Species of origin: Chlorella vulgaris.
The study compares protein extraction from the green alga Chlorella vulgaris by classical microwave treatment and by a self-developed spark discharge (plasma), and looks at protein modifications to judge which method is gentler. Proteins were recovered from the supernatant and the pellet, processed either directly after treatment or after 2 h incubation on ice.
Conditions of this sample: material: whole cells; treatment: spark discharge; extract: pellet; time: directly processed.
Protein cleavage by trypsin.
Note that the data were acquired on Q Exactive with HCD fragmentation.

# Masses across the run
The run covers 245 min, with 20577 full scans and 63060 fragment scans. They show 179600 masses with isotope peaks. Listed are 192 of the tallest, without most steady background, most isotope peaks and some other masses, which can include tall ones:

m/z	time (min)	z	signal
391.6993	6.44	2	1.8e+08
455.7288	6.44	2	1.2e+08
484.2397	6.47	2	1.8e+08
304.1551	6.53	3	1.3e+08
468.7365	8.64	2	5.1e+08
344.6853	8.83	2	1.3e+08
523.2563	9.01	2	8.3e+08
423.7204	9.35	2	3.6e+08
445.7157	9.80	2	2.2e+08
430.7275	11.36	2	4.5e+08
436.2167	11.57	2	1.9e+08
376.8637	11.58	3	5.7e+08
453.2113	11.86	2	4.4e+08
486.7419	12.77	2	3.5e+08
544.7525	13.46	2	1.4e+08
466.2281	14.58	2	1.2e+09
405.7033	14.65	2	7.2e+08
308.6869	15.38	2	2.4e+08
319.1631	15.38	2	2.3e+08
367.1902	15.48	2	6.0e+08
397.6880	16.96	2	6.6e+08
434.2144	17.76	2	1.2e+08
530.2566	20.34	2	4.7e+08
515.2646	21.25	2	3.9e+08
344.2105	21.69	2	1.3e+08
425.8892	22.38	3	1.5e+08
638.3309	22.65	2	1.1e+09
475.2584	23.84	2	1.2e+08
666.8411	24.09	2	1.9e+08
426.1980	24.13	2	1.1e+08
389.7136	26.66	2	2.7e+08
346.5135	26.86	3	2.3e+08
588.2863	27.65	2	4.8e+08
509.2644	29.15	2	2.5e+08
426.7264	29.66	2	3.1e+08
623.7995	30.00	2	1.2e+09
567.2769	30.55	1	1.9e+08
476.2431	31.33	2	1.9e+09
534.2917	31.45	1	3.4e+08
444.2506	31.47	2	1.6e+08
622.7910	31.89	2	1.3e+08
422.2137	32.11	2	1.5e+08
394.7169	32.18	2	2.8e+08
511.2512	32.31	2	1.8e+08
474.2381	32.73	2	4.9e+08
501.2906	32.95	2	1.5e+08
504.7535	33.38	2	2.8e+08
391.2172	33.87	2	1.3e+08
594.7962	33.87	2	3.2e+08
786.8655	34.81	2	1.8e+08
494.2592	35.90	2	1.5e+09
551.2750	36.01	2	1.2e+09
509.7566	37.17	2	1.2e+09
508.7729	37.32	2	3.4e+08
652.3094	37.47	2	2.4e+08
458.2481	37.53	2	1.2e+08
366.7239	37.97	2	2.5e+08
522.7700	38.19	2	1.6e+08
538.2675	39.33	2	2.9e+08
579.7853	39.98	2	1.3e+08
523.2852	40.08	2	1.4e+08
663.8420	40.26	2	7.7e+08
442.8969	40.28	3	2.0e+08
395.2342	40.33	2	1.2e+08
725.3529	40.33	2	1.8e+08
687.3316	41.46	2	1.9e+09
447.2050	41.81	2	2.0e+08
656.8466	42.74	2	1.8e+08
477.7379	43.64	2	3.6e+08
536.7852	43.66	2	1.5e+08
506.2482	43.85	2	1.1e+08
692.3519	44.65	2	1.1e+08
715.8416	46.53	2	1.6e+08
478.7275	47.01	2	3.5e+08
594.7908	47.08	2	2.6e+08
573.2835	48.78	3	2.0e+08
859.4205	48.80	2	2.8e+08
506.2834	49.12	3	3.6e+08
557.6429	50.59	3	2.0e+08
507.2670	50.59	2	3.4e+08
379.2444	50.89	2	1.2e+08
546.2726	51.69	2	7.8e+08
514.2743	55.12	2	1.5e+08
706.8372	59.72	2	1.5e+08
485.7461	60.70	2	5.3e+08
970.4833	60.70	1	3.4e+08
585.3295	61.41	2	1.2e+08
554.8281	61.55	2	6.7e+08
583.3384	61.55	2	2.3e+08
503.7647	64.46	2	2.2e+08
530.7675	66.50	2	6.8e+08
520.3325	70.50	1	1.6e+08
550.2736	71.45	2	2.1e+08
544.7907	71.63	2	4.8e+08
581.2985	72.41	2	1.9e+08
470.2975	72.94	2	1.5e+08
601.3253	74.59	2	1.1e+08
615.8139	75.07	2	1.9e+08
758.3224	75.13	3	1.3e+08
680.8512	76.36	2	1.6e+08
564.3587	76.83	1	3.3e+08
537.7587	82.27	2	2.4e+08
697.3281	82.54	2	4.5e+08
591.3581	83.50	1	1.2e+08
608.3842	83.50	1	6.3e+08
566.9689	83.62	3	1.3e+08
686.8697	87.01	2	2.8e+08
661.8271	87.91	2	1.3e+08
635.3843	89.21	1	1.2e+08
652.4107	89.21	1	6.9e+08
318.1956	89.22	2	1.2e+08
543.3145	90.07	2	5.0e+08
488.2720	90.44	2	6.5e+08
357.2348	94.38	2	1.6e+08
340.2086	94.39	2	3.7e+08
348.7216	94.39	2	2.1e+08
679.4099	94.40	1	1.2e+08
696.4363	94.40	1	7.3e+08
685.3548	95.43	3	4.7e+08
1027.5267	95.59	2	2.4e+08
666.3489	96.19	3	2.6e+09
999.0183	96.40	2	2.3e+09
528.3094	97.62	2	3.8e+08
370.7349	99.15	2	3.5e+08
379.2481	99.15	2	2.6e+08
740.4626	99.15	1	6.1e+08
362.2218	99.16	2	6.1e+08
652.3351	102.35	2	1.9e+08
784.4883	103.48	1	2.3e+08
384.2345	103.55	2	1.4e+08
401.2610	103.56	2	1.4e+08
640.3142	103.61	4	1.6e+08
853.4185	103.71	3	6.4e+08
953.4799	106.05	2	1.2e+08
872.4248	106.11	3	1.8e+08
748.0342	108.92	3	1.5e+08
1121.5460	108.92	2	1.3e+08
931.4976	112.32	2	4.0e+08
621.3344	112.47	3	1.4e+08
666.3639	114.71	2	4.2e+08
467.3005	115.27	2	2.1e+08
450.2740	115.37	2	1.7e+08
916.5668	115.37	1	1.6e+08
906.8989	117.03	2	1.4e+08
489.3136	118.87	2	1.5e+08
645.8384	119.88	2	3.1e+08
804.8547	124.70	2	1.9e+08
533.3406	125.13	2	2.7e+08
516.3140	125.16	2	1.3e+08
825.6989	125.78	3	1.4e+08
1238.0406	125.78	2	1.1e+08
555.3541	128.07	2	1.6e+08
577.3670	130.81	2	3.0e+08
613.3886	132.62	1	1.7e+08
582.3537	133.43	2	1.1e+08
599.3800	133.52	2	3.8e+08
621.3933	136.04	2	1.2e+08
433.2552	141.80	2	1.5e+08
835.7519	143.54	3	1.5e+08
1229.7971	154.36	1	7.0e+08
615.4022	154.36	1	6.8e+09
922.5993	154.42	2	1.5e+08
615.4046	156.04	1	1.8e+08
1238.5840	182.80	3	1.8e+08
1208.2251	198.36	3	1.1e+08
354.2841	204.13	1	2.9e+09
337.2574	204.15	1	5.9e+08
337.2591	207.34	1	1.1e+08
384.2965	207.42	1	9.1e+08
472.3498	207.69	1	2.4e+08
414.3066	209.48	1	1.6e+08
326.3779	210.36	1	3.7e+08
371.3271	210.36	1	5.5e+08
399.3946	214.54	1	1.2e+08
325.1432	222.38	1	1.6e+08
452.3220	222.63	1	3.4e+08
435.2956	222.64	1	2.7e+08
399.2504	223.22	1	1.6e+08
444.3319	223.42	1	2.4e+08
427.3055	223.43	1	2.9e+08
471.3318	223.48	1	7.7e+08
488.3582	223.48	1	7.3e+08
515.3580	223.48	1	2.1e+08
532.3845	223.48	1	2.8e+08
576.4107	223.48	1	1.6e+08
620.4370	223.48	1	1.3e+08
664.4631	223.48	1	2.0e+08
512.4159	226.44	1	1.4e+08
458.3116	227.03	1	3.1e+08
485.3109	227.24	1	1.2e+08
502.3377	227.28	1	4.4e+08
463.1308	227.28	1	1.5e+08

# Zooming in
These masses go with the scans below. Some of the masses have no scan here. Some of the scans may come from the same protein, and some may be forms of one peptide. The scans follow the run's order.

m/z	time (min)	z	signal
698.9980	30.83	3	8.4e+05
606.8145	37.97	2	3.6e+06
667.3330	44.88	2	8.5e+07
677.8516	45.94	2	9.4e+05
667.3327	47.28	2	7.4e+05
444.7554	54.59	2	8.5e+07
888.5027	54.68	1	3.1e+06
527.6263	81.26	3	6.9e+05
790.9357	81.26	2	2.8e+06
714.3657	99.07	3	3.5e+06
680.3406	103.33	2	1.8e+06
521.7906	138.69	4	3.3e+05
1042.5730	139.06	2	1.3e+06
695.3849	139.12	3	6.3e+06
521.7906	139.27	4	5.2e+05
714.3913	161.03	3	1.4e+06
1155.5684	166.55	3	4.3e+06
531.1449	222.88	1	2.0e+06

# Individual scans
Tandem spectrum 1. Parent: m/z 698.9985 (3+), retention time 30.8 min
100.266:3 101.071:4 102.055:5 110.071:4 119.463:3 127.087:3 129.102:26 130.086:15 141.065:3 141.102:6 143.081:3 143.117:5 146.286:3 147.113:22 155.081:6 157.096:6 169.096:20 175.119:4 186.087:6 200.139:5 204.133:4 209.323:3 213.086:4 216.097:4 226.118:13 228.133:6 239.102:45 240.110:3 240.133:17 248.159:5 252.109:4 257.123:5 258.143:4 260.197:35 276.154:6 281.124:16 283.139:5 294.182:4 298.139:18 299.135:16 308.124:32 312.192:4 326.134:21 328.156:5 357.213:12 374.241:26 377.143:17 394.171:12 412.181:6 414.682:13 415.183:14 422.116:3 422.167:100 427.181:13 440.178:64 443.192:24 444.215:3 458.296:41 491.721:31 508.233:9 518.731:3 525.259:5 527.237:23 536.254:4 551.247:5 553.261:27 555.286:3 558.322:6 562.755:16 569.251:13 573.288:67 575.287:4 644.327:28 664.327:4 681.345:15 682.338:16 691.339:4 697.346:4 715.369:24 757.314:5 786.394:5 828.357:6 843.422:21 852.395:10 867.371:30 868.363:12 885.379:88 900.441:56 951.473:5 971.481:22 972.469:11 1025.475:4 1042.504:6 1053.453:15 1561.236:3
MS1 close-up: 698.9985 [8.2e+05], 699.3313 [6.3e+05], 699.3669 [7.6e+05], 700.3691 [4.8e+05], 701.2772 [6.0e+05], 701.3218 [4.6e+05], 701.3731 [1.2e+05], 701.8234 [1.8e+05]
Identified fragments: [(102.055, "immonium E"), (129.102, "a2"), (130.086, "y1-NH3"), (147.113, "y1"), (157.096, "b2"), (186.087, "internal GGA"), (226.118, "b3-H2O"), (240.133, "internal PAA"), (257.123, "internal AAGG"), (258.143, "y2-H2O"), (276.154, "y2"), (283.139, "b4-H2O"), (298.139, "internal PAE"), (427.181, "internal PAEE"), (555.286, "y5-H2O"), (573.288, "y5"), (644.327, "y6"), (697.346, "y7-H2O"), (715.369, "y7"), (757.314, "b12"), (786.394, "y8"), (828.357, "b13"), (843.422, "y9"), (867.371, "b14-H2O"), (885.379, "b14"), (900.441, "y10"), (971.481, "y11"), (1025.475, "y12-NH3"), (1042.504, "y12"), (1053.453, "b16")]
Rank 1: VGSGGGGGGGGGAGPAAAGGAAAPAEEK, 0.99
From: a variant or close relative of 60S acidic ribosomal protein P2 (D9Q98_003054, A0A9D4TUK1)

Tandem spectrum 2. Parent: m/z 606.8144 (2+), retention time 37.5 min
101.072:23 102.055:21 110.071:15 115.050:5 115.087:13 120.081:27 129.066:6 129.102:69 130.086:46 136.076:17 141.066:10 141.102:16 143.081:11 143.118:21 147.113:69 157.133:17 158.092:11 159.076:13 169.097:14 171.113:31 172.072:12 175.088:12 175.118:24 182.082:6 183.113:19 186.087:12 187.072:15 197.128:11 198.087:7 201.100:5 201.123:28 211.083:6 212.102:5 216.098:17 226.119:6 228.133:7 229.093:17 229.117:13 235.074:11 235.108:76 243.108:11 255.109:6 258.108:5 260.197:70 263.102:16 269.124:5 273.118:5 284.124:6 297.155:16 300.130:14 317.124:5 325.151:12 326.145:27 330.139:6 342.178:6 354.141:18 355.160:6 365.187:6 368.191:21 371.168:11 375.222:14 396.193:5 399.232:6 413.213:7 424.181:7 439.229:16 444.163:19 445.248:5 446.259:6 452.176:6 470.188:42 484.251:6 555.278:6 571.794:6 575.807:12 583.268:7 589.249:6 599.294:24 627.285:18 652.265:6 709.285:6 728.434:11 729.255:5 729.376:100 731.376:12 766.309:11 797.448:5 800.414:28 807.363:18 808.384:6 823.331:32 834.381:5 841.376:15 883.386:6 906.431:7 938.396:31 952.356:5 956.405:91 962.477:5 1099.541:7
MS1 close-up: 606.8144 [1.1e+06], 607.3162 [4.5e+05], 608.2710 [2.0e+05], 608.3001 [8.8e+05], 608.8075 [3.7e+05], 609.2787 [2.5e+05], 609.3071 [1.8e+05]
Identified fragments: [(102.055, "immonium E"), (129.102, "y1-H2O"), (130.086, "y1-NH3"), (143.118, "a2"), (147.113, "y1"), (171.113, "b2"), (226.119, "internal APG"), (228.133, "b3"), (229.093, "internal GGN"), (243.108, "internal GNA"), (258.108, "internal GEA"), (260.197, "y2"), (284.124, "internal PGE"), (297.155, "internal AAPG"), (300.130, "internal GGNA"), (325.151, "b4-NH3"), (342.178, "b4"), (355.160, "internal APGE"), (365.187, "y7++"), (375.222, "y3"), (396.193, "b5-NH3"), (413.213, "b5"), (446.259, "y4"), (470.188, "internal PGEAD"), (484.251, "b6"), (583.268, "internal PGEADI"), (729.376, "y7"), (800.414, "y8"), (1099.541, "y12")]
Rank 1: LGGNAAPGEADIK, 0.99
From: 60S acidic ribosomal protein P2 (D9Q98_003054, A0A9D4TUK1)

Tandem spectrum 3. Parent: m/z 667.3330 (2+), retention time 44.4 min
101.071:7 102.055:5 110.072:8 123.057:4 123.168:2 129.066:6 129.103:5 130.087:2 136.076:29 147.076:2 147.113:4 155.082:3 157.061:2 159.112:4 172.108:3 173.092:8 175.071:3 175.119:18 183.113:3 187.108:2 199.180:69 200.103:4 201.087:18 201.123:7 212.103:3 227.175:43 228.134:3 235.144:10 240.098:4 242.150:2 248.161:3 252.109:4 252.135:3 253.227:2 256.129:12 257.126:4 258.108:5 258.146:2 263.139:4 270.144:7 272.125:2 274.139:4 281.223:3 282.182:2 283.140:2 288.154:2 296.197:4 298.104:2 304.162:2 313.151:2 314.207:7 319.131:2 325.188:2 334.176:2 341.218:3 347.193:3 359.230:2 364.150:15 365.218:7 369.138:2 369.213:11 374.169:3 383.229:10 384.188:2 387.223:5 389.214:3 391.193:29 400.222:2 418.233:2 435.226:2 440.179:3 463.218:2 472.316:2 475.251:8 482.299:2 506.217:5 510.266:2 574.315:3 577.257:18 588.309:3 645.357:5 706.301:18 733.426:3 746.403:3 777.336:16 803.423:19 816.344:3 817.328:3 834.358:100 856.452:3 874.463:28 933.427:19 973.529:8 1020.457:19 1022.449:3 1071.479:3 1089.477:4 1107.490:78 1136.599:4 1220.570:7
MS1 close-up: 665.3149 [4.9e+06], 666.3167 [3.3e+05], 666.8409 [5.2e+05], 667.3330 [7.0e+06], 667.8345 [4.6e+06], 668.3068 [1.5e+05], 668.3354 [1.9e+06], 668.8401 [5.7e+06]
Identified fragments: [(101.071, "internal GA-CO"), (102.055, "immonium E"), (129.066, "internal GA"), (147.076, "internal SS-CO"), (157.061, "internal SS-H2O"), (159.112, "internal SV-CO"), (173.092, "internal AE-CO"), (175.071, "internal SS"), (175.119, "y1"), (183.113, "internal LS-H2O"), (187.108, "internal SV"), (199.180, "a2"), (201.087, "internal AE"), (201.123, "internal LS"), (227.175, "b2"), (228.134, "internal VGA"), (240.098, "internal GAE-H2O"), (256.129, "internal SSV-H2O"), (258.108, "internal GAE"), (270.144, "internal LSS-H2O"), (272.125, "internal AEA"), (274.139, "internal SSV"), (288.154, "internal LSS"), (296.197, "b3-H2O"), (304.162, "y2"), (314.207, "b3"), (374.169, "y3-NH3"), (383.229, "b4-H2O"), (387.223, "internal LSSV"), (391.193, "y3"), (482.299, "b5-H2O"), (506.217, "y4"), (577.257, "y5"), (706.301, "y6"), (777.336, "y7"), (816.344, "y8-H2O"), (817.328, "y8-NH3"), (834.358, "y8"), (933.427, "y9"), (1020.457, "y10"), (1089.477, "y11-H2O"), (1107.490, "y11"), (1220.570, "y12")]
Rank 1: ILSSVGAEADSER, 0.99
From: 60S acidic ribosomal protein P2 (D9Q98_003054, A0A9D4TUK1)

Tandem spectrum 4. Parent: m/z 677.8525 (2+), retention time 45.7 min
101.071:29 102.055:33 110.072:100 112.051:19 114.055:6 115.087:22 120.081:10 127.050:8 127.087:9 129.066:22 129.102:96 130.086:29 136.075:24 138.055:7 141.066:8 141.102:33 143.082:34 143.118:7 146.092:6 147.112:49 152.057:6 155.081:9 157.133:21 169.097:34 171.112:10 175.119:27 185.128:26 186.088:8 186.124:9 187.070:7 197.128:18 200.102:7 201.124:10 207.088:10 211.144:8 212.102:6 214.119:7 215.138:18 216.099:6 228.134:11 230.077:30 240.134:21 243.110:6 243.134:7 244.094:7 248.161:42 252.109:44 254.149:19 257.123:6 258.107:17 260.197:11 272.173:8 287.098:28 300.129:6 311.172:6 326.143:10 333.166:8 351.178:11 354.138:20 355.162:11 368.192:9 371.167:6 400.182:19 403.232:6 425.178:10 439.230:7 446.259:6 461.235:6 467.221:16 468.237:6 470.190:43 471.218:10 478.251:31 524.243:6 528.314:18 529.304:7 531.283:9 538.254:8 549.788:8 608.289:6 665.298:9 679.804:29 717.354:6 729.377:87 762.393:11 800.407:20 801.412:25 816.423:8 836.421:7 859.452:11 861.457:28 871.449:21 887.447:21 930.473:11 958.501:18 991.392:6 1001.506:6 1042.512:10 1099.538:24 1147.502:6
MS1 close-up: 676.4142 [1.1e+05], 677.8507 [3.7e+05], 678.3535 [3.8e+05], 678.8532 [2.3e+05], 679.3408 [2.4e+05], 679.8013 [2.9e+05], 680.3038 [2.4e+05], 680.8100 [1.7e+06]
Against scan 2, this peptide measures about 142.08 Da heavier. The peaks in common include that scan's y1, y2, y4, y7, y8 and y12.
Identified fragments: [(102.055, "immonium E"), (115.087, "a2"), (129.102, "y1-H2O"), (130.086, "y1-NH3"), (143.082, "b2"), (147.112, "y1"), (228.134, "internal LGG"), (240.134, "internal AAP"), (243.110, "internal GNA"), (257.123, "internal NAA"), (258.107, "internal GEA"), (260.197, "y2"), (300.129, "internal GGNA"), (355.162, "internal APGE"), (446.259, "y4"), (467.221, "b6-NH3"), (470.190, "internal PGEAD"), (538.254, "b7-NH3"), (729.377, "y7"), (762.393, "b10-H2O"), (800.407, "y8"), (871.449, "y9"), (1042.512, "y11"), (1099.538, "y12")]
Rank 1: AALGGNAAPGEADIK, 0.99
From: 60S acidic ribosomal protein P2 (D9Q98_003054, A0A9D4TUK1)

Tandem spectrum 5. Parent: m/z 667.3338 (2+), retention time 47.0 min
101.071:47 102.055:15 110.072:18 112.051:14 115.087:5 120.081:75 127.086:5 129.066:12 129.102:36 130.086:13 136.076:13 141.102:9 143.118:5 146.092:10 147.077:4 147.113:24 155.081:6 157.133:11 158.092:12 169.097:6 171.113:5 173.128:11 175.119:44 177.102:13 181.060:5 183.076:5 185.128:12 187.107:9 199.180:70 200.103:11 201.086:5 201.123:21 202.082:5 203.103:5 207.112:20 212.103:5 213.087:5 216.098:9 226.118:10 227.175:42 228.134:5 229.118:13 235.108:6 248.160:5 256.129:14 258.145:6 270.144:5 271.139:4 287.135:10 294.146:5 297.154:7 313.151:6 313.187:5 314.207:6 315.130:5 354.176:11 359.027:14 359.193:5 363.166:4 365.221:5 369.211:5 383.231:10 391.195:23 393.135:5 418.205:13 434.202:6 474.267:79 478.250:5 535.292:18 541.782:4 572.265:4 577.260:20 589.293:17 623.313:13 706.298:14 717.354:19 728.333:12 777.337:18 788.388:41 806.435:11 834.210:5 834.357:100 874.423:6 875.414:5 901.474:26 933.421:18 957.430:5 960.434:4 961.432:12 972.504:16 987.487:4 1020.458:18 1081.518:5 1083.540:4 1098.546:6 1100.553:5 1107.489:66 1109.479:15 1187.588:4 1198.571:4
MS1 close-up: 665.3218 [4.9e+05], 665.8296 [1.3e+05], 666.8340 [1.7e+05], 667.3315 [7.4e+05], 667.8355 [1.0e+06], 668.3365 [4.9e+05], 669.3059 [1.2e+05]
Same precursor as scan 3, but 3 min later. Shared peaks include that scan's y3, y5, y6, y7, y8, y9, y10 and y11.
Identified fragments: [(102.055, "immonium E"), (158.092, "y1-NH3"), (175.119, "y1"), (199.180, "a2"), (227.175, "b2"), (228.134, "internal VGA"), (287.135, "y2-NH3"), (314.207, "b3"), (383.231, "b4-H2O"), (391.195, "y3"), (577.260, "y5"), (706.298, "y6"), (777.337, "y7"), (834.357, "y8"), (933.421, "y9"), (1020.458, "y10"), (1107.489, "y11")]
Rank 1: ILSSVGAEADSER, 0.99
From: 60S acidic ribosomal protein P2 (D9Q98_003054, A0A9D4TUK1)
Likely interfering peptide: FSQALAQDPTTR (2+, m/z 667.84): b2 235.108, b3 363.166, b4 434.202, y4 474.267, y5 589.293, y6 717.354, y7 788.388, y8 901.474, y9 972.504

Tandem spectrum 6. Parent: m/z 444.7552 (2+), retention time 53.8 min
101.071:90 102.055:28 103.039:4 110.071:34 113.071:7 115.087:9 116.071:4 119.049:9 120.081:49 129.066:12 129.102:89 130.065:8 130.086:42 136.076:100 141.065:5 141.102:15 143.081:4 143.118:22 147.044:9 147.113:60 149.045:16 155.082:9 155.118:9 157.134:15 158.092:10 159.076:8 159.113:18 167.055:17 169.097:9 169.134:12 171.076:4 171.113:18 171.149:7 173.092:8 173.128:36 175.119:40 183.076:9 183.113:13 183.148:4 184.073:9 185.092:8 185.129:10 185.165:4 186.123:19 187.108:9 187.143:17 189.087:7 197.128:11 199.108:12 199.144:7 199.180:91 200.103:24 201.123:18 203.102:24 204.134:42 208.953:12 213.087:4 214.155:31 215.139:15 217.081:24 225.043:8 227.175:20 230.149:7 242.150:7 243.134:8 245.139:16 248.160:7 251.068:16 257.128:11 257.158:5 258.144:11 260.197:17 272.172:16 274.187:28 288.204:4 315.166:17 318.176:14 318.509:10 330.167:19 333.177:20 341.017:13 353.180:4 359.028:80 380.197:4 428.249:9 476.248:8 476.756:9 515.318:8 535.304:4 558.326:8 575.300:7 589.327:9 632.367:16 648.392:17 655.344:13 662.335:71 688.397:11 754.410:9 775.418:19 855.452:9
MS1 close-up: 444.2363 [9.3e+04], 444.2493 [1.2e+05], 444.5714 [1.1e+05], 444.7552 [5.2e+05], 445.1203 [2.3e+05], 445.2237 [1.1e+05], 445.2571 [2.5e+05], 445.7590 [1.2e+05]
Identified fragments: [(102.055, "immonium E"), (129.102, "y1-H2O"), (130.086, "y1-NH3"), (147.113, "y1"), (186.123, "y2-H2O"), (187.108, "y2-NH3"), (199.180, "a2"), (204.134, "y2"), (227.175, "b2"), (315.166, "y3-H2O"), (330.167, "internal LSE"), (333.177, "y3"), (428.249, "y4-H2O"), (575.300, "y5"), (662.335, "y6"), (775.418, "y7")]
Rank 1: LLSELEGK, 0.99
From: 60S acidic ribosomal protein P2 (D9Q98_003054, A0A9D4TUK1)

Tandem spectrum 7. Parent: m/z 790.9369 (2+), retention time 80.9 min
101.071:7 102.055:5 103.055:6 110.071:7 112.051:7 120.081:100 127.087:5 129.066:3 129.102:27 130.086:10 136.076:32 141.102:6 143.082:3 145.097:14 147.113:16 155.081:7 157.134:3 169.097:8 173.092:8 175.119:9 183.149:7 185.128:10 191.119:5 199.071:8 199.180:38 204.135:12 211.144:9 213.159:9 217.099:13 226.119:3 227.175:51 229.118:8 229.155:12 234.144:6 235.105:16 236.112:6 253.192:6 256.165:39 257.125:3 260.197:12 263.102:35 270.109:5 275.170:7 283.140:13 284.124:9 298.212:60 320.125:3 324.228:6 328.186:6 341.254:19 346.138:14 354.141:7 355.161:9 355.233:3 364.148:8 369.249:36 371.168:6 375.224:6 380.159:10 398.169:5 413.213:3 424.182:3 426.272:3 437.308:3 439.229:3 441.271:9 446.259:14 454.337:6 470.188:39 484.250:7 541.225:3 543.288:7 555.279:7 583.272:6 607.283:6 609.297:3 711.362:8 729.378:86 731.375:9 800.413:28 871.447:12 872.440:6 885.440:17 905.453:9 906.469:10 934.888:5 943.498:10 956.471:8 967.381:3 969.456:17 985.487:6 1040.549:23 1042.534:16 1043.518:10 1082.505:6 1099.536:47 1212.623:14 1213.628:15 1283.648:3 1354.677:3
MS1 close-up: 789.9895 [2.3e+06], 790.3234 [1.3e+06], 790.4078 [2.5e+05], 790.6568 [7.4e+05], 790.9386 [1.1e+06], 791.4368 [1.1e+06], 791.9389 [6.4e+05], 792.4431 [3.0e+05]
Against scan 4, the neutral mass is about 226.17 Da heavier. The peaks in common include scan 4's y1, y2, y4, y7, y8, y9 and y12. Shifted by that mass: that scan's b2 to 369.249 (b4 here).
Identified fragments: [(102.055, "immonium E"), (129.102, "y1-H2O"), (130.086, "y1-NH3"), (147.113, "y1"), (199.180, "a2"), (226.119, "internal APG"), (227.175, "b2"), (256.165, "internal LAA"), (257.125, "internal NAA"), (260.197, "y2"), (284.124, "internal PGE"), (298.212, "b3"), (341.254, "a4"), (355.161, "internal APGE"), (369.249, "b4"), (375.224, "y3"), (446.259, "y4"), (470.188, "internal PGEAD"), (484.250, "y10-H2O++"), (583.272, "internal PGEADI"), (711.362, "y7-H2O"), (729.378, "y7"), (800.413, "y8"), (871.447, "y9"), (985.487, "y10"), (1082.505, "y12-NH3"), (1099.536, "y12"), (1212.623, "y13"), (1213.628, "y13 iso1"), (1283.648, "y14")]
Rank 1: LLAALGGNAAPGEADIK, 0.99
From: 60S acidic ribosomal protein P2 (D9Q98_003054, A0A9D4TUK1)

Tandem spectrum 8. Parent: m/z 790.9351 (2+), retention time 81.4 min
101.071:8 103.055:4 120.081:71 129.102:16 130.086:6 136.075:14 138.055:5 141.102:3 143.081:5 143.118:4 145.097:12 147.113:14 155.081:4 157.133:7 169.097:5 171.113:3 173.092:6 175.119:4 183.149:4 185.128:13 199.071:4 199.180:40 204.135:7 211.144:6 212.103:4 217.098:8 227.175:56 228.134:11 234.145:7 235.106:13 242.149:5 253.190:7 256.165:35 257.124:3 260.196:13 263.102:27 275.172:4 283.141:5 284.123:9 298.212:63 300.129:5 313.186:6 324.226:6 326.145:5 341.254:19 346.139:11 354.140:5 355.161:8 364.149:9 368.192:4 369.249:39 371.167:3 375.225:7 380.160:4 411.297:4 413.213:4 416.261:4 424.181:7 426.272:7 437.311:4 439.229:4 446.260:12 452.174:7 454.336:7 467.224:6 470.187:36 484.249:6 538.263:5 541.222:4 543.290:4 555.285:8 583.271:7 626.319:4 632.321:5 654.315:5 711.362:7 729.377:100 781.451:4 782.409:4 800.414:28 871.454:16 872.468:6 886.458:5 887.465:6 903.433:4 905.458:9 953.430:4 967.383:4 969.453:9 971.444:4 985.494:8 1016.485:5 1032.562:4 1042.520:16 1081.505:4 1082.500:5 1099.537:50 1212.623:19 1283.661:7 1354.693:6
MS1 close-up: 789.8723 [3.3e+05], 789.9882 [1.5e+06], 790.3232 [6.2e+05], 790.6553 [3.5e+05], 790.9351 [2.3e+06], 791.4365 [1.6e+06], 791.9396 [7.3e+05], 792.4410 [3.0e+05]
The same precursor as scan 7. The peaks in common include scan 7's y4, y7, y8, y9, y10, y12, y13 and y14.
Identified fragments: [(129.102, "y1-H2O"), (130.086, "y1-NH3"), (141.102, "internal AP-CO"), (143.081, "internal AA"), (143.118, "internal LG-CO"), (147.113, "y1"), (155.081, "internal PG"), (157.133, "internal LA-CO"), (169.097, "internal AP"), (171.113, "internal LG"), (185.128, "internal LA"), (199.180, "a2"), (227.175, "b2"), (228.134, "internal LGG"), (242.149, "internal ALG"), (256.165, "internal LAA"), (257.124, "internal NAA"), (260.196, "y2"), (284.123, "internal PGE"), (298.212, "b3"), (300.129, "internal GGNA"), (313.186, "internal AALG"), (341.254, "a4"), (355.161, "internal APGE"), (369.249, "b4"), (375.225, "y3"), (446.260, "y4"), (470.187, "internal PGEAD"), (484.249, "y10-H2O++"), (583.271, "internal PGEADI"), (632.321, "y6"), (711.362, "y7-H2O"), (729.377, "y7"), (781.451, "b9"), (800.414, "y8"), (871.454, "y9"), (985.494, "y10"), (1042.520, "y11"), (1082.500, "y12-NH3"), (1099.537, "y12"), (1212.623, "y13"), (1283.661, "y14"), (1354.693, "y15")]
Rank 1: LLAALGGNAAPGEADIK, 0.99
From: 60S acidic ribosomal protein P2 (D9Q98_003054, A0A9D4TUK1)

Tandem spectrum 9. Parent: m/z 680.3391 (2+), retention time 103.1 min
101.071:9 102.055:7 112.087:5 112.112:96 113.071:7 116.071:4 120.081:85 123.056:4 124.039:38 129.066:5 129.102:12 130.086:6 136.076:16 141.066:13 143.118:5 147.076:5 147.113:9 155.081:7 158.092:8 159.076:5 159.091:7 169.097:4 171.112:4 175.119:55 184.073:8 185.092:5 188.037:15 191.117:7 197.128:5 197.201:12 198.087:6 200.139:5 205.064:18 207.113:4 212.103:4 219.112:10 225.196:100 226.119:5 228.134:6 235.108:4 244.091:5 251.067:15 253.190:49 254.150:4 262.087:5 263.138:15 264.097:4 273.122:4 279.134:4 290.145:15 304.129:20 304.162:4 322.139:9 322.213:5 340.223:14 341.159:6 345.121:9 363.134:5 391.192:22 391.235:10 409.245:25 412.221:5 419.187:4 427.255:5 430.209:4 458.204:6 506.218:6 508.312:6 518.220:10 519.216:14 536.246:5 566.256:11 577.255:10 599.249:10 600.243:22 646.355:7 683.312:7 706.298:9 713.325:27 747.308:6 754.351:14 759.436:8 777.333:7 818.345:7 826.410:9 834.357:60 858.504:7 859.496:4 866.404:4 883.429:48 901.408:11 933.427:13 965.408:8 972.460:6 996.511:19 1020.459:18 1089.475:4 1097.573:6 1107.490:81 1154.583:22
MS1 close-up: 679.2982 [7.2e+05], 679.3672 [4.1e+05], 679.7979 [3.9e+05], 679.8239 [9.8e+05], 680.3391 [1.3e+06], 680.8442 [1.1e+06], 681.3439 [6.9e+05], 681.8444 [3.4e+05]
Relative to scan 5, the neutral mass is about 26.01 Da heavier. Shared peaks include scan 5's y3, y5, y6, y7, y8, y9, y10 and y11. Shifted by that mass: scan 5's b2 to 253.190, b3 to 340.223.
Identified fragments: [(101.071, "internal GA-CO"), (102.055, "immonium E"), (112.087, "immonium R-NH3"), (112.112, "a1"), (129.066, "internal GA"), (158.092, "y1-NH3"), (175.119, "y1"), (225.196, "a2"), (228.134, "internal VGA"), (253.190, "b2"), (304.162, "y2"), (322.213, "b3-H2O"), (340.223, "b3"), (391.192, "y3"), (409.245, "b4-H2O"), (427.255, "b4"), (506.218, "y4"), (508.312, "b5-H2O"), (577.255, "y5"), (706.298, "y6"), (777.333, "y7"), (834.357, "y8"), (933.427, "y9"), (1020.459, "y10"), (1089.475, "y11-H2O"), (1107.490, "y11")]
Rank 1: [Delta:H(2)C(2)]-ILSSVGAEADSER, 0.75
From: 60S acidic ribosomal protein P2 (D9Q98_003054, A0A9D4TUK1), if the peptide is right

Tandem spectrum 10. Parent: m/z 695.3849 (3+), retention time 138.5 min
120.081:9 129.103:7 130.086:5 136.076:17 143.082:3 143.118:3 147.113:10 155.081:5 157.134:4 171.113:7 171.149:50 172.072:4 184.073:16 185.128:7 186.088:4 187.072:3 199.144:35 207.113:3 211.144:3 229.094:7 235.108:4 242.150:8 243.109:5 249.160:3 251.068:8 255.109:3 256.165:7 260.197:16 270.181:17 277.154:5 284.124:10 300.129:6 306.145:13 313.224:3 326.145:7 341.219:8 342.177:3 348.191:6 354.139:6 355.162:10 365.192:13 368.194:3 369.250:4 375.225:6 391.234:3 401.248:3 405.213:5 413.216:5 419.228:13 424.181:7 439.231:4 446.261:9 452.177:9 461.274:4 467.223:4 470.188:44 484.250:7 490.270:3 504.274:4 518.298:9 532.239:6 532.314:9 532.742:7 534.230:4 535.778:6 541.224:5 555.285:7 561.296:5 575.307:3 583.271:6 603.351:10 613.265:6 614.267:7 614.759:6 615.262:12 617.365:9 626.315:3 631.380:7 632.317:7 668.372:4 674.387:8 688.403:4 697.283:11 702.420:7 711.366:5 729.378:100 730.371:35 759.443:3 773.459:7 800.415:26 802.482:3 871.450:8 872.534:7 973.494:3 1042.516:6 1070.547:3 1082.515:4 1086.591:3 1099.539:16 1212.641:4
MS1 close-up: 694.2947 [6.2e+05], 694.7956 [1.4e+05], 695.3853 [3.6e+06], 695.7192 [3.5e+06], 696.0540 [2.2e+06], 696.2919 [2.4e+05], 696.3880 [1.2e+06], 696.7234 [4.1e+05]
Against scan 7, this peptide measures about 503.27 Da heavier. The peaks in common include scan 7's y1, y2, y3, y4, y7, y8, y9 and y12.
Identified fragments: [(129.103, "y1-H2O"), (130.086, "y1-NH3"), (136.076, "immonium Y"), (143.082, "internal AA"), (143.118, "internal VA-CO"), (147.113, "y1"), (155.081, "internal PG"), (157.134, "internal LA-CO"), (171.113, "internal VA"), (171.149, "a2"), (172.072, "internal GN"), (185.128, "internal LA"), (186.088, "internal NA"), (187.072, "internal GE"), (199.144, "b2"), (207.113, "internal AY-CO"), (229.094, "internal GGN"), (235.108, "internal AY"), (242.150, "internal VAA"), (243.109, "internal GNA"), (249.160, "internal YL-CO"), (256.165, "internal LAA"), (260.197, "y2"), (270.181, "b3"), (277.154, "internal YL"), (284.124, "internal PGE"), (300.129, "internal GGNA"), (306.145, "internal AAY"), (313.224, "a4"), (341.219, "b4"), (342.177, "internal LGGN"), (348.191, "internal AYL"), (355.162, "internal APGE"), (365.192, "y7++"), (369.250, "internal LLAA"), (375.225, "y3"), (405.213, "internal VAAY"), (419.228, "internal AAYL"), (446.261, "y4"), (461.274, "internal AYLL"), (470.188, "internal PGEAD"), (484.250, "y10-H2O++"), (575.307, "y5"), (583.271, "internal PGEADI"), (617.365, "b6"), (711.366, "y7-H2O"), (729.378, "y7"), (800.415, "y8"), (871.450, "y9"), (1042.516, "y11"), (1082.515, "y12-NH3"), (1099.539, "y12")]
Rank 1: VVAAYLLAALGGNAAPGEADIK, 0.99
From: 60S acidic ribosomal protein P2 (D9Q98_003054, A0A9D4TUK1)

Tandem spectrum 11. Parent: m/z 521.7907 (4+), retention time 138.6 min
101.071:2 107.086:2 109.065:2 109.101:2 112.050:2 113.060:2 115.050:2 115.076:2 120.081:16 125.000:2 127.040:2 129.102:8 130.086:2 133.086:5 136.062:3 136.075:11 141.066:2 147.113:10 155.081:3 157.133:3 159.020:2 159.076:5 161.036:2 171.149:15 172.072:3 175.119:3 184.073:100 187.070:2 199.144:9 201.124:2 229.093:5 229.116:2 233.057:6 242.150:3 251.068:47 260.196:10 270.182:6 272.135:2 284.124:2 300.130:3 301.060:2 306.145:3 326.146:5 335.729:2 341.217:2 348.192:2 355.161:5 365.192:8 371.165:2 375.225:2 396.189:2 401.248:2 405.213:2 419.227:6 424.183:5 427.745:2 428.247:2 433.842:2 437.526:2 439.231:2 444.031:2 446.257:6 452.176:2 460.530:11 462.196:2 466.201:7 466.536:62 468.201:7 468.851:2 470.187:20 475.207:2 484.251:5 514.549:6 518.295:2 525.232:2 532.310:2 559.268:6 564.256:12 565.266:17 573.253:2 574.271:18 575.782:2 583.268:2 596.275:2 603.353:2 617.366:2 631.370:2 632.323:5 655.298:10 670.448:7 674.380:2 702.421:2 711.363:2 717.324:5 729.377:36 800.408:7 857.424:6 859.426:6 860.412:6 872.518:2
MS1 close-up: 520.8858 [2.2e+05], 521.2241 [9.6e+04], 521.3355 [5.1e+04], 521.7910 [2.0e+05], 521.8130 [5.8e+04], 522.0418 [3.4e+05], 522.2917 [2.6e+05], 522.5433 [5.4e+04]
Same neutral mass as scan 10, in a different charge state and at about the same time. Recurring here: that scan's b6, y1, y2, y3, y4, y7, y7++ and y8.
Identified fragments: [(129.102, "y1-H2O"), (130.086, "y1-NH3"), (136.075, "immonium Y"), (147.113, "y1"), (171.149, "a2"), (199.144, "b2"), (229.093, "internal GGN"), (242.150, "internal VAA"), (260.196, "y2"), (270.182, "b3"), (284.124, "internal PGE"), (300.130, "internal GGNA"), (306.145, "internal AAY"), (341.217, "b4"), (348.192, "internal AYL"), (355.161, "internal APGE"), (365.192, "y7++"), (375.225, "y3"), (405.213, "internal VAAY"), (419.227, "internal AAYL"), (428.247, "y4-H2O"), (446.257, "y4"), (470.187, "internal PGEAD"), (484.251, "y10-H2O++"), (583.268, "internal PGEADI"), (617.366, "b6"), (632.323, "y6"), (711.363, "y7-H2O"), (729.377, "y7"), (800.408, "y8"), (872.518, "b9")]
Rank 1: VVAAYLLAALGGNAAPGEADIK, 0.99
From: 60S acidic ribosomal protein P2 (D9Q98_003054, A0A9D4TUK1)

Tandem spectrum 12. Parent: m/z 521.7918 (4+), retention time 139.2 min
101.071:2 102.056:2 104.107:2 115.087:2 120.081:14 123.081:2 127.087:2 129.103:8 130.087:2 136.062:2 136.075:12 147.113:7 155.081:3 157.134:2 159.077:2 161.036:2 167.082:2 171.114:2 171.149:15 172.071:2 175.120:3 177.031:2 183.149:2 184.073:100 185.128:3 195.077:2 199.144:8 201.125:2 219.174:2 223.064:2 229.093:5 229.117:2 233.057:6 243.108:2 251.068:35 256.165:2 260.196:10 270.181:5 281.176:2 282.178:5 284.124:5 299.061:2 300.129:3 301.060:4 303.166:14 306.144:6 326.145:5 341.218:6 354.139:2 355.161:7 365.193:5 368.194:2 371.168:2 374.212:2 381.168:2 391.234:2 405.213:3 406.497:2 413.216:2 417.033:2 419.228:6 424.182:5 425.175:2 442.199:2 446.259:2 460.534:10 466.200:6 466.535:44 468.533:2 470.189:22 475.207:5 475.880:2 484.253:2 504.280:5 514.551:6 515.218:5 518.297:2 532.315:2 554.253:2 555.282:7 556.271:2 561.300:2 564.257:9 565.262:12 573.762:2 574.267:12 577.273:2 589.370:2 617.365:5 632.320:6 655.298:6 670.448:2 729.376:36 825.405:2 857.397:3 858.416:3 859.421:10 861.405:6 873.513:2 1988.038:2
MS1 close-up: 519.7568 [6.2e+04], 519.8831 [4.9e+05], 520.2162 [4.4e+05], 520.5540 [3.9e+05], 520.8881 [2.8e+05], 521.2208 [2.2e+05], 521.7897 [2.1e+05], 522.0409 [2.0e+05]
Same precursor as scan 11. Recurring here: that scan's b4, b6, y1, y2, y4, y6, y7 and y7++.
Identified fragments: [(102.056, "immonium E"), (129.103, "y1-H2O"), (130.087, "y1-NH3"), (136.075, "immonium Y"), (147.113, "y1"), (171.149, "a2"), (199.144, "b2"), (229.093, "internal GGN"), (243.108, "internal GNA"), (256.165, "internal LAA"), (260.196, "y2"), (270.181, "b3"), (284.124, "internal PGE"), (300.129, "internal GGNA"), (306.144, "internal AAY"), (341.218, "b4"), (355.161, "internal APGE"), (365.193, "y7++"), (405.213, "internal VAAY"), (419.228, "internal AAYL"), (446.259, "y4"), (470.189, "internal PGEAD"), (484.253, "y10-H2O++"), (504.280, "b5"), (589.370, "a6"), (617.365, "b6"), (632.320, "y6"), (729.376, "y7")]
Rank 1: VVAAYLLAALGGNAAPGEADIK, 0.90
From: 60S acidic ribosomal protein P2 (D9Q98_003054, A0A9D4TUK1)

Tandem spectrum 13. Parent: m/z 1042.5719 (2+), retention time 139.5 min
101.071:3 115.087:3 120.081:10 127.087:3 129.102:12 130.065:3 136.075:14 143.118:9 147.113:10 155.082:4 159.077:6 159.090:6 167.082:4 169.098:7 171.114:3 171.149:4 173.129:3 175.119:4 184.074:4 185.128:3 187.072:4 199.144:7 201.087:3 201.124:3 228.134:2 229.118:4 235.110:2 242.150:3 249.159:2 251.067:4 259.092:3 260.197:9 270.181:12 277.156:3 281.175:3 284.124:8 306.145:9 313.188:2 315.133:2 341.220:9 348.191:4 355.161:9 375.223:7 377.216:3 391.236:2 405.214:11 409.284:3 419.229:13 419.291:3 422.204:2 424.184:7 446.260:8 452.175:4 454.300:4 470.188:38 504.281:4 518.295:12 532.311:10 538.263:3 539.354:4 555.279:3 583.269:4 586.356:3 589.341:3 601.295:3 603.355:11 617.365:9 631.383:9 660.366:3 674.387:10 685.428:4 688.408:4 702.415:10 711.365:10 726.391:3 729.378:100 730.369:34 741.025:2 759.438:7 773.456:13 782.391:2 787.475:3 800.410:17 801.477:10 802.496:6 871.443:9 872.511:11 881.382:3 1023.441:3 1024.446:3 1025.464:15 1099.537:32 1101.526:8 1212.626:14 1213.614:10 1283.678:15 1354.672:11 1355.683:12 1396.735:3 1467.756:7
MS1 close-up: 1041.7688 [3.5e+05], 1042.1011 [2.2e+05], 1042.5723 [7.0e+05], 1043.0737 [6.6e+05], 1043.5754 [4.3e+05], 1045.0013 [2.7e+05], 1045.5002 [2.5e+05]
The same neutral mass as scan 10, in a different charge state. The peaks in common include that scan's y1, y2, y3, y4, y7, y8, y9 and y12.
Identified fragments: [(127.087, "internal PG-CO"), (129.102, "y1-H2O"), (136.075, "immonium Y"), (143.118, "internal VA-CO"), (147.113, "y1"), (155.082, "internal PG"), (159.077, "internal GE-CO"), (169.098, "internal AP"), (171.114, "internal VA"), (171.149, "a2"), (185.128, "internal LA"), (187.072, "internal GE"), (199.144, "b2"), (201.087, "internal EA"), (201.124, "internal DI-CO"), (228.134, "internal LGG"), (229.118, "internal DI"), (235.110, "internal AY"), (242.150, "internal VAA"), (249.159, "internal YL-CO"), (260.197, "y2"), (270.181, "b3"), (277.156, "internal YL"), (284.124, "internal PGE"), (306.145, "internal AAY"), (313.188, "internal AALG"), (341.220, "b4"), (348.191, "internal AYL"), (355.161, "internal APGE"), (375.223, "y3"), (405.214, "internal VAAY"), (419.229, "internal AAYL"), (446.260, "y4"), (470.188, "internal PGEAD"), (504.281, "b5"), (583.269, "internal PGEADI"), (617.365, "b6"), (711.365, "y7-H2O"), (729.378, "y7"), (782.391, "y8-H2O"), (800.410, "y8"), (801.477, "b8"), (871.443, "y9"), (872.511, "b9"), (1099.537, "y12"), (1212.626, "y13")]
Rank 1: VVAAYLLAALGGNAAPGEADIK, 0.99
From: 60S acidic ribosomal protein P2 (D9Q98_003054, A0A9D4TUK1)

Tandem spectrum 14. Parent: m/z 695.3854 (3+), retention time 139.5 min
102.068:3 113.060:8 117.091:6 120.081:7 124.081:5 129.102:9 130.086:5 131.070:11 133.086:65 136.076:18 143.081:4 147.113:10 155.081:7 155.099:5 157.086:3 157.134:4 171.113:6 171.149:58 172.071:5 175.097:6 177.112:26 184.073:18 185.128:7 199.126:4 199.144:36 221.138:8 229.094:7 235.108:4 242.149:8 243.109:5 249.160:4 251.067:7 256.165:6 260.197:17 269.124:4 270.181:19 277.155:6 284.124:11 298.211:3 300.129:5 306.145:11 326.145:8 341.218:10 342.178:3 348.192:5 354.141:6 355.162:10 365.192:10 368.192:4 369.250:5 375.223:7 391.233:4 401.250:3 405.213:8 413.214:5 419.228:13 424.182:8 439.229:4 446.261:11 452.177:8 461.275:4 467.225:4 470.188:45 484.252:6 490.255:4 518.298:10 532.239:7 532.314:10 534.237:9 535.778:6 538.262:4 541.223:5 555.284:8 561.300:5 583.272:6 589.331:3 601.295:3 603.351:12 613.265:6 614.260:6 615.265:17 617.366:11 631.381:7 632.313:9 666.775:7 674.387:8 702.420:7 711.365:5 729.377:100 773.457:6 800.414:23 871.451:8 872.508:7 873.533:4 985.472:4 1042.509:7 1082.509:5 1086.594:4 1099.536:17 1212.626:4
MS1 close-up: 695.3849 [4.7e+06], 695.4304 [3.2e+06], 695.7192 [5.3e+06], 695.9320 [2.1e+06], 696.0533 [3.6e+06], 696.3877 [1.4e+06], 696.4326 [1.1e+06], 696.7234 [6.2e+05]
The same neutral mass as scan 11, at another charge. Shared peaks include that scan's b6, y1, y2, y3, y4, y7, y7++ and y8.
Identified fragments: [(129.102, "y1-H2O"), (130.086, "y1-NH3"), (136.076, "immonium Y"), (147.113, "y1"), (171.149, "a2"), (199.144, "b2"), (229.094, "internal GGN"), (242.149, "internal VAA"), (243.109, "internal GNA"), (256.165, "internal LAA"), (260.197, "y2"), (270.181, "b3"), (284.124, "internal PGE"), (298.211, "internal LLA"), (300.129, "internal GGNA"), (306.145, "internal AAY"), (341.218, "b4"), (342.178, "internal LGGN"), (348.192, "internal AYL"), (355.162, "internal APGE"), (365.192, "y7++"), (369.250, "internal LLAA"), (375.223, "y3"), (405.213, "internal VAAY"), (419.228, "internal AAYL"), (446.261, "y4"), (461.275, "internal AYLL"), (470.188, "internal PGEAD"), (583.272, "internal PGEADI"), (617.366, "b6"), (711.365, "y7-H2O"), (729.377, "y7"), (800.414, "y8"), (871.451, "y9"), (1042.509, "y11"), (1082.509, "y12-NH3"), (1099.536, "y12"), (1212.626, "y13")]
Rank 1: VVAAYLLAALGGNAAPGEADIK, 0.99
From: 60S acidic ribosomal protein P2 (D9Q98_003054, A0A9D4TUK1)

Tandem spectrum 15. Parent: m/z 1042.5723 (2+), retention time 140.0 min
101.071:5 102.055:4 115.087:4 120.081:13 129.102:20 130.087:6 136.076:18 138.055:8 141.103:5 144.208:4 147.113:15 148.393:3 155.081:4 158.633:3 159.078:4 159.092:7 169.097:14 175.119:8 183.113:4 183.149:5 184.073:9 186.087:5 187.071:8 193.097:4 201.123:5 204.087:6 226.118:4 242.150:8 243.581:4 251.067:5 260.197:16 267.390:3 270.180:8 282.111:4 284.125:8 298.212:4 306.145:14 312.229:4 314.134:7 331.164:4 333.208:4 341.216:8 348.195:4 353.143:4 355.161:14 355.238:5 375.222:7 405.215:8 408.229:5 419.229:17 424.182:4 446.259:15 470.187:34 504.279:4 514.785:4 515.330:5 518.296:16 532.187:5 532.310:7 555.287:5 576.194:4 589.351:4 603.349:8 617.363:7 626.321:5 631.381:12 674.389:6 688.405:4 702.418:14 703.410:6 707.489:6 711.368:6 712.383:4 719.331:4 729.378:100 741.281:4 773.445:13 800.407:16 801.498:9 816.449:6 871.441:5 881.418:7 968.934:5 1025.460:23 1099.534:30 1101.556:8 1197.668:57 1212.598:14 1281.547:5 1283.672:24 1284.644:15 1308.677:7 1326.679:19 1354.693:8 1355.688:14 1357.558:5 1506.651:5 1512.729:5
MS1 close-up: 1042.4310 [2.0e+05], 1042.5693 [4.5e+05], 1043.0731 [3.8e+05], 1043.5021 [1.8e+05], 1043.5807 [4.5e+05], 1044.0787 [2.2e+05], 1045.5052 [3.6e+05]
Same precursor as scan 13. The peaks in common include that scan's y1, y2, y3, y4, y7, y8, y9 and y12.
Identified fragments: [(102.055, "immonium E"), (129.102, "y1-H2O"), (130.087, "y1-NH3"), (136.076, "immonium Y"), (147.113, "y1"), (226.118, "internal APG"), (242.150, "internal VAA"), (260.197, "y2"), (270.180, "b3"), (284.125, "internal PGE"), (298.212, "internal LLA"), (306.145, "internal AAY"), (341.216, "b4"), (355.161, "internal APGE"), (375.222, "y3"), (405.215, "internal VAAY"), (419.229, "internal AAYL"), (446.259, "y4"), (470.187, "internal PGEAD"), (504.279, "b5"), (617.363, "b6"), (711.368, "y7-H2O"), (729.378, "y7"), (800.407, "y8"), (801.498, "b8"), (871.441, "y9"), (1099.534, "y12"), (1212.598, "y13"), (1283.672, "y14"), (1354.693, "y15")]
Rank 1: VVAAYLLAALGGNAAPGEADIK, 0.99
From: 60S acidic ribosomal protein P2 (D9Q98_003054, A0A9D4TUK1)

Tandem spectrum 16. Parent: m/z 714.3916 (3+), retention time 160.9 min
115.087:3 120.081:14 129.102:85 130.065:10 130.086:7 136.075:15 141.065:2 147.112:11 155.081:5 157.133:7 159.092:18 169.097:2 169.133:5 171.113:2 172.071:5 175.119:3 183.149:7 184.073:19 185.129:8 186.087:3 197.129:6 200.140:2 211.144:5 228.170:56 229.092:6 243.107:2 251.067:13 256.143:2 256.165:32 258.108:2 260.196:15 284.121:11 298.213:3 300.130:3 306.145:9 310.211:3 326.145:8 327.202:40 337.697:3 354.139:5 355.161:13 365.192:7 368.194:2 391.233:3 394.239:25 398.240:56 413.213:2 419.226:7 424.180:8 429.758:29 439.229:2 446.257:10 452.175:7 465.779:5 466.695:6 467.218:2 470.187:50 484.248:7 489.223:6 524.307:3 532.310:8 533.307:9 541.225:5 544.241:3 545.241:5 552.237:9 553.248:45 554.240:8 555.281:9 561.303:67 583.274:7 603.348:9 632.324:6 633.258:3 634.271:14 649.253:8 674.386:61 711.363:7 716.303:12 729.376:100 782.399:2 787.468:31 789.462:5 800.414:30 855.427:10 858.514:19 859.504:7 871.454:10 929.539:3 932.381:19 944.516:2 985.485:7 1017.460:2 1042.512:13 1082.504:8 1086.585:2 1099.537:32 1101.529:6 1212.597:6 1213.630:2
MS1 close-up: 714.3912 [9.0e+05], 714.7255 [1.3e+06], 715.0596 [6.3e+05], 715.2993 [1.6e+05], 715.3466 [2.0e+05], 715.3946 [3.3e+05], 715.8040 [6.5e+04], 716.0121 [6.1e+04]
Relative to scan 12, this peptide measures about 57.01 Da heavier. Shared peaks include that scan's y1, y2, y4, y6, y7 and y7++. Shifted by that mass: scan 12's b2 to 256.165, b3 to 327.202, b4 to 398.240, b5 to 561.303, b6 to 674.386.
Identified fragments: [(129.102, "a1"), (130.086, "y1-NH3"), (136.075, "immonium Y"), (147.112, "y1"), (155.081, "internal PG"), (157.133, "internal LA-CO"), (169.097, "internal AP"), (171.113, "internal VA"), (172.071, "internal GN"), (185.129, "internal LA"), (186.087, "internal NA"), (228.170, "a2"), (229.092, "internal GGN"), (243.107, "internal GNA"), (256.165, "b2"), (258.108, "internal GEA"), (260.196, "y2"), (298.213, "internal LLA"), (300.130, "internal GGNA"), (306.145, "internal AAY"), (327.202, "b3"), (355.161, "internal APGE"), (365.192, "y7++"), (398.240, "b4"), (419.226, "internal AAYL"), (446.257, "y4"), (470.187, "internal PGEAD"), (484.248, "y10-H2O++"), (533.307, "a5"), (561.303, "b5"), (583.274, "internal PGEADI"), (632.324, "y6"), (674.386, "b6"), (711.363, "y7-H2O"), (729.376, "y7"), (782.399, "y8-H2O"), (787.468, "b7"), (800.414, "y8"), (858.514, "b8"), (871.454, "y9"), (929.539, "b9"), (985.485, "y10"), (1042.512, "y11"), (1082.504, "y12-NH3"), (1099.537, "y12")]
Rank 1: [Carbamidomethyl]-VVAAYLLAALGGNAAPGEADIK, 0.75
From: 60S acidic ribosomal protein P2 (D9Q98_003054, A0A9D4TUK1), if the peptide is right

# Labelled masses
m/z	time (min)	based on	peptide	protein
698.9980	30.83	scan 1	VGSGGGGGGGGGAGPAAAGGAAAPAEEK	a variant or close relative of 60S acidic ribosomal protein P2 (A0A9D4TUK1)
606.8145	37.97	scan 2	LGGNAAPGEADIK	60S acidic ribosomal protein P2 (A0A9D4TUK1)
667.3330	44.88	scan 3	ILSSVGAEADSER	60S acidic ribosomal protein P2 (A0A9D4TUK1)
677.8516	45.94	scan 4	AALGGNAAPGEADIK	60S acidic ribosomal protein P2 (A0A9D4TUK1)
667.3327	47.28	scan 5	ILSSVGAEADSER	60S acidic ribosomal protein P2 (A0A9D4TUK1)
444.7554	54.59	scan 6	LLSELEGK	60S acidic ribosomal protein P2 (A0A9D4TUK1)
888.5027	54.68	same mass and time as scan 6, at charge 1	LLSELEGK	60S acidic ribosomal protein P2 (A0A9D4TUK1)
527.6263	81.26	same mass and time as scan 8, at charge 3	LLAALGGNAAPGEADIK	60S acidic ribosomal protein P2 (A0A9D4TUK1)
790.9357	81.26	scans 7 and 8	LLAALGGNAAPGEADIK	60S acidic ribosomal protein P2 (A0A9D4TUK1)
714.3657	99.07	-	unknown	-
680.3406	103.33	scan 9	[Delta:H(2)C(2)]-ILSSVGAEADSER (uncertain)	60S acidic ribosomal protein P2 (A0A9D4TUK1), if the peptide is right
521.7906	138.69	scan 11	VVAAYLLAALGGNAAPGEADIK	60S acidic ribosomal protein P2 (A0A9D4TUK1)
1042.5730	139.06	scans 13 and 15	VVAAYLLAALGGNAAPGEADIK	60S acidic ribosomal protein P2 (A0A9D4TUK1)
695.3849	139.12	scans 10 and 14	VVAAYLLAALGGNAAPGEADIK	60S acidic ribosomal protein P2 (A0A9D4TUK1)
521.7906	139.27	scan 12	VVAAYLLAALGGNAAPGEADIK	60S acidic ribosomal protein P2 (A0A9D4TUK1)
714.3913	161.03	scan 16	[Carbamidomethyl]-VVAAYLLAALGGNAAPGEADIK (uncertain)	60S acidic ribosomal protein P2 (A0A9D4TUK1), if the peptide is right
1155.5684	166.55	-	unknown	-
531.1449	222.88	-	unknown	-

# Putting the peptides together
- Scans 1, 2, 3, 4, 5, 6, 7, 8, 10, 11, 12, 13, 14 and 15: 7 peptides of 60S acidic ribosomal protein P2 (D9Q98_003054, A0A9D4TUK1) or of its close relatives. Scans 9 and 16 may belong here too.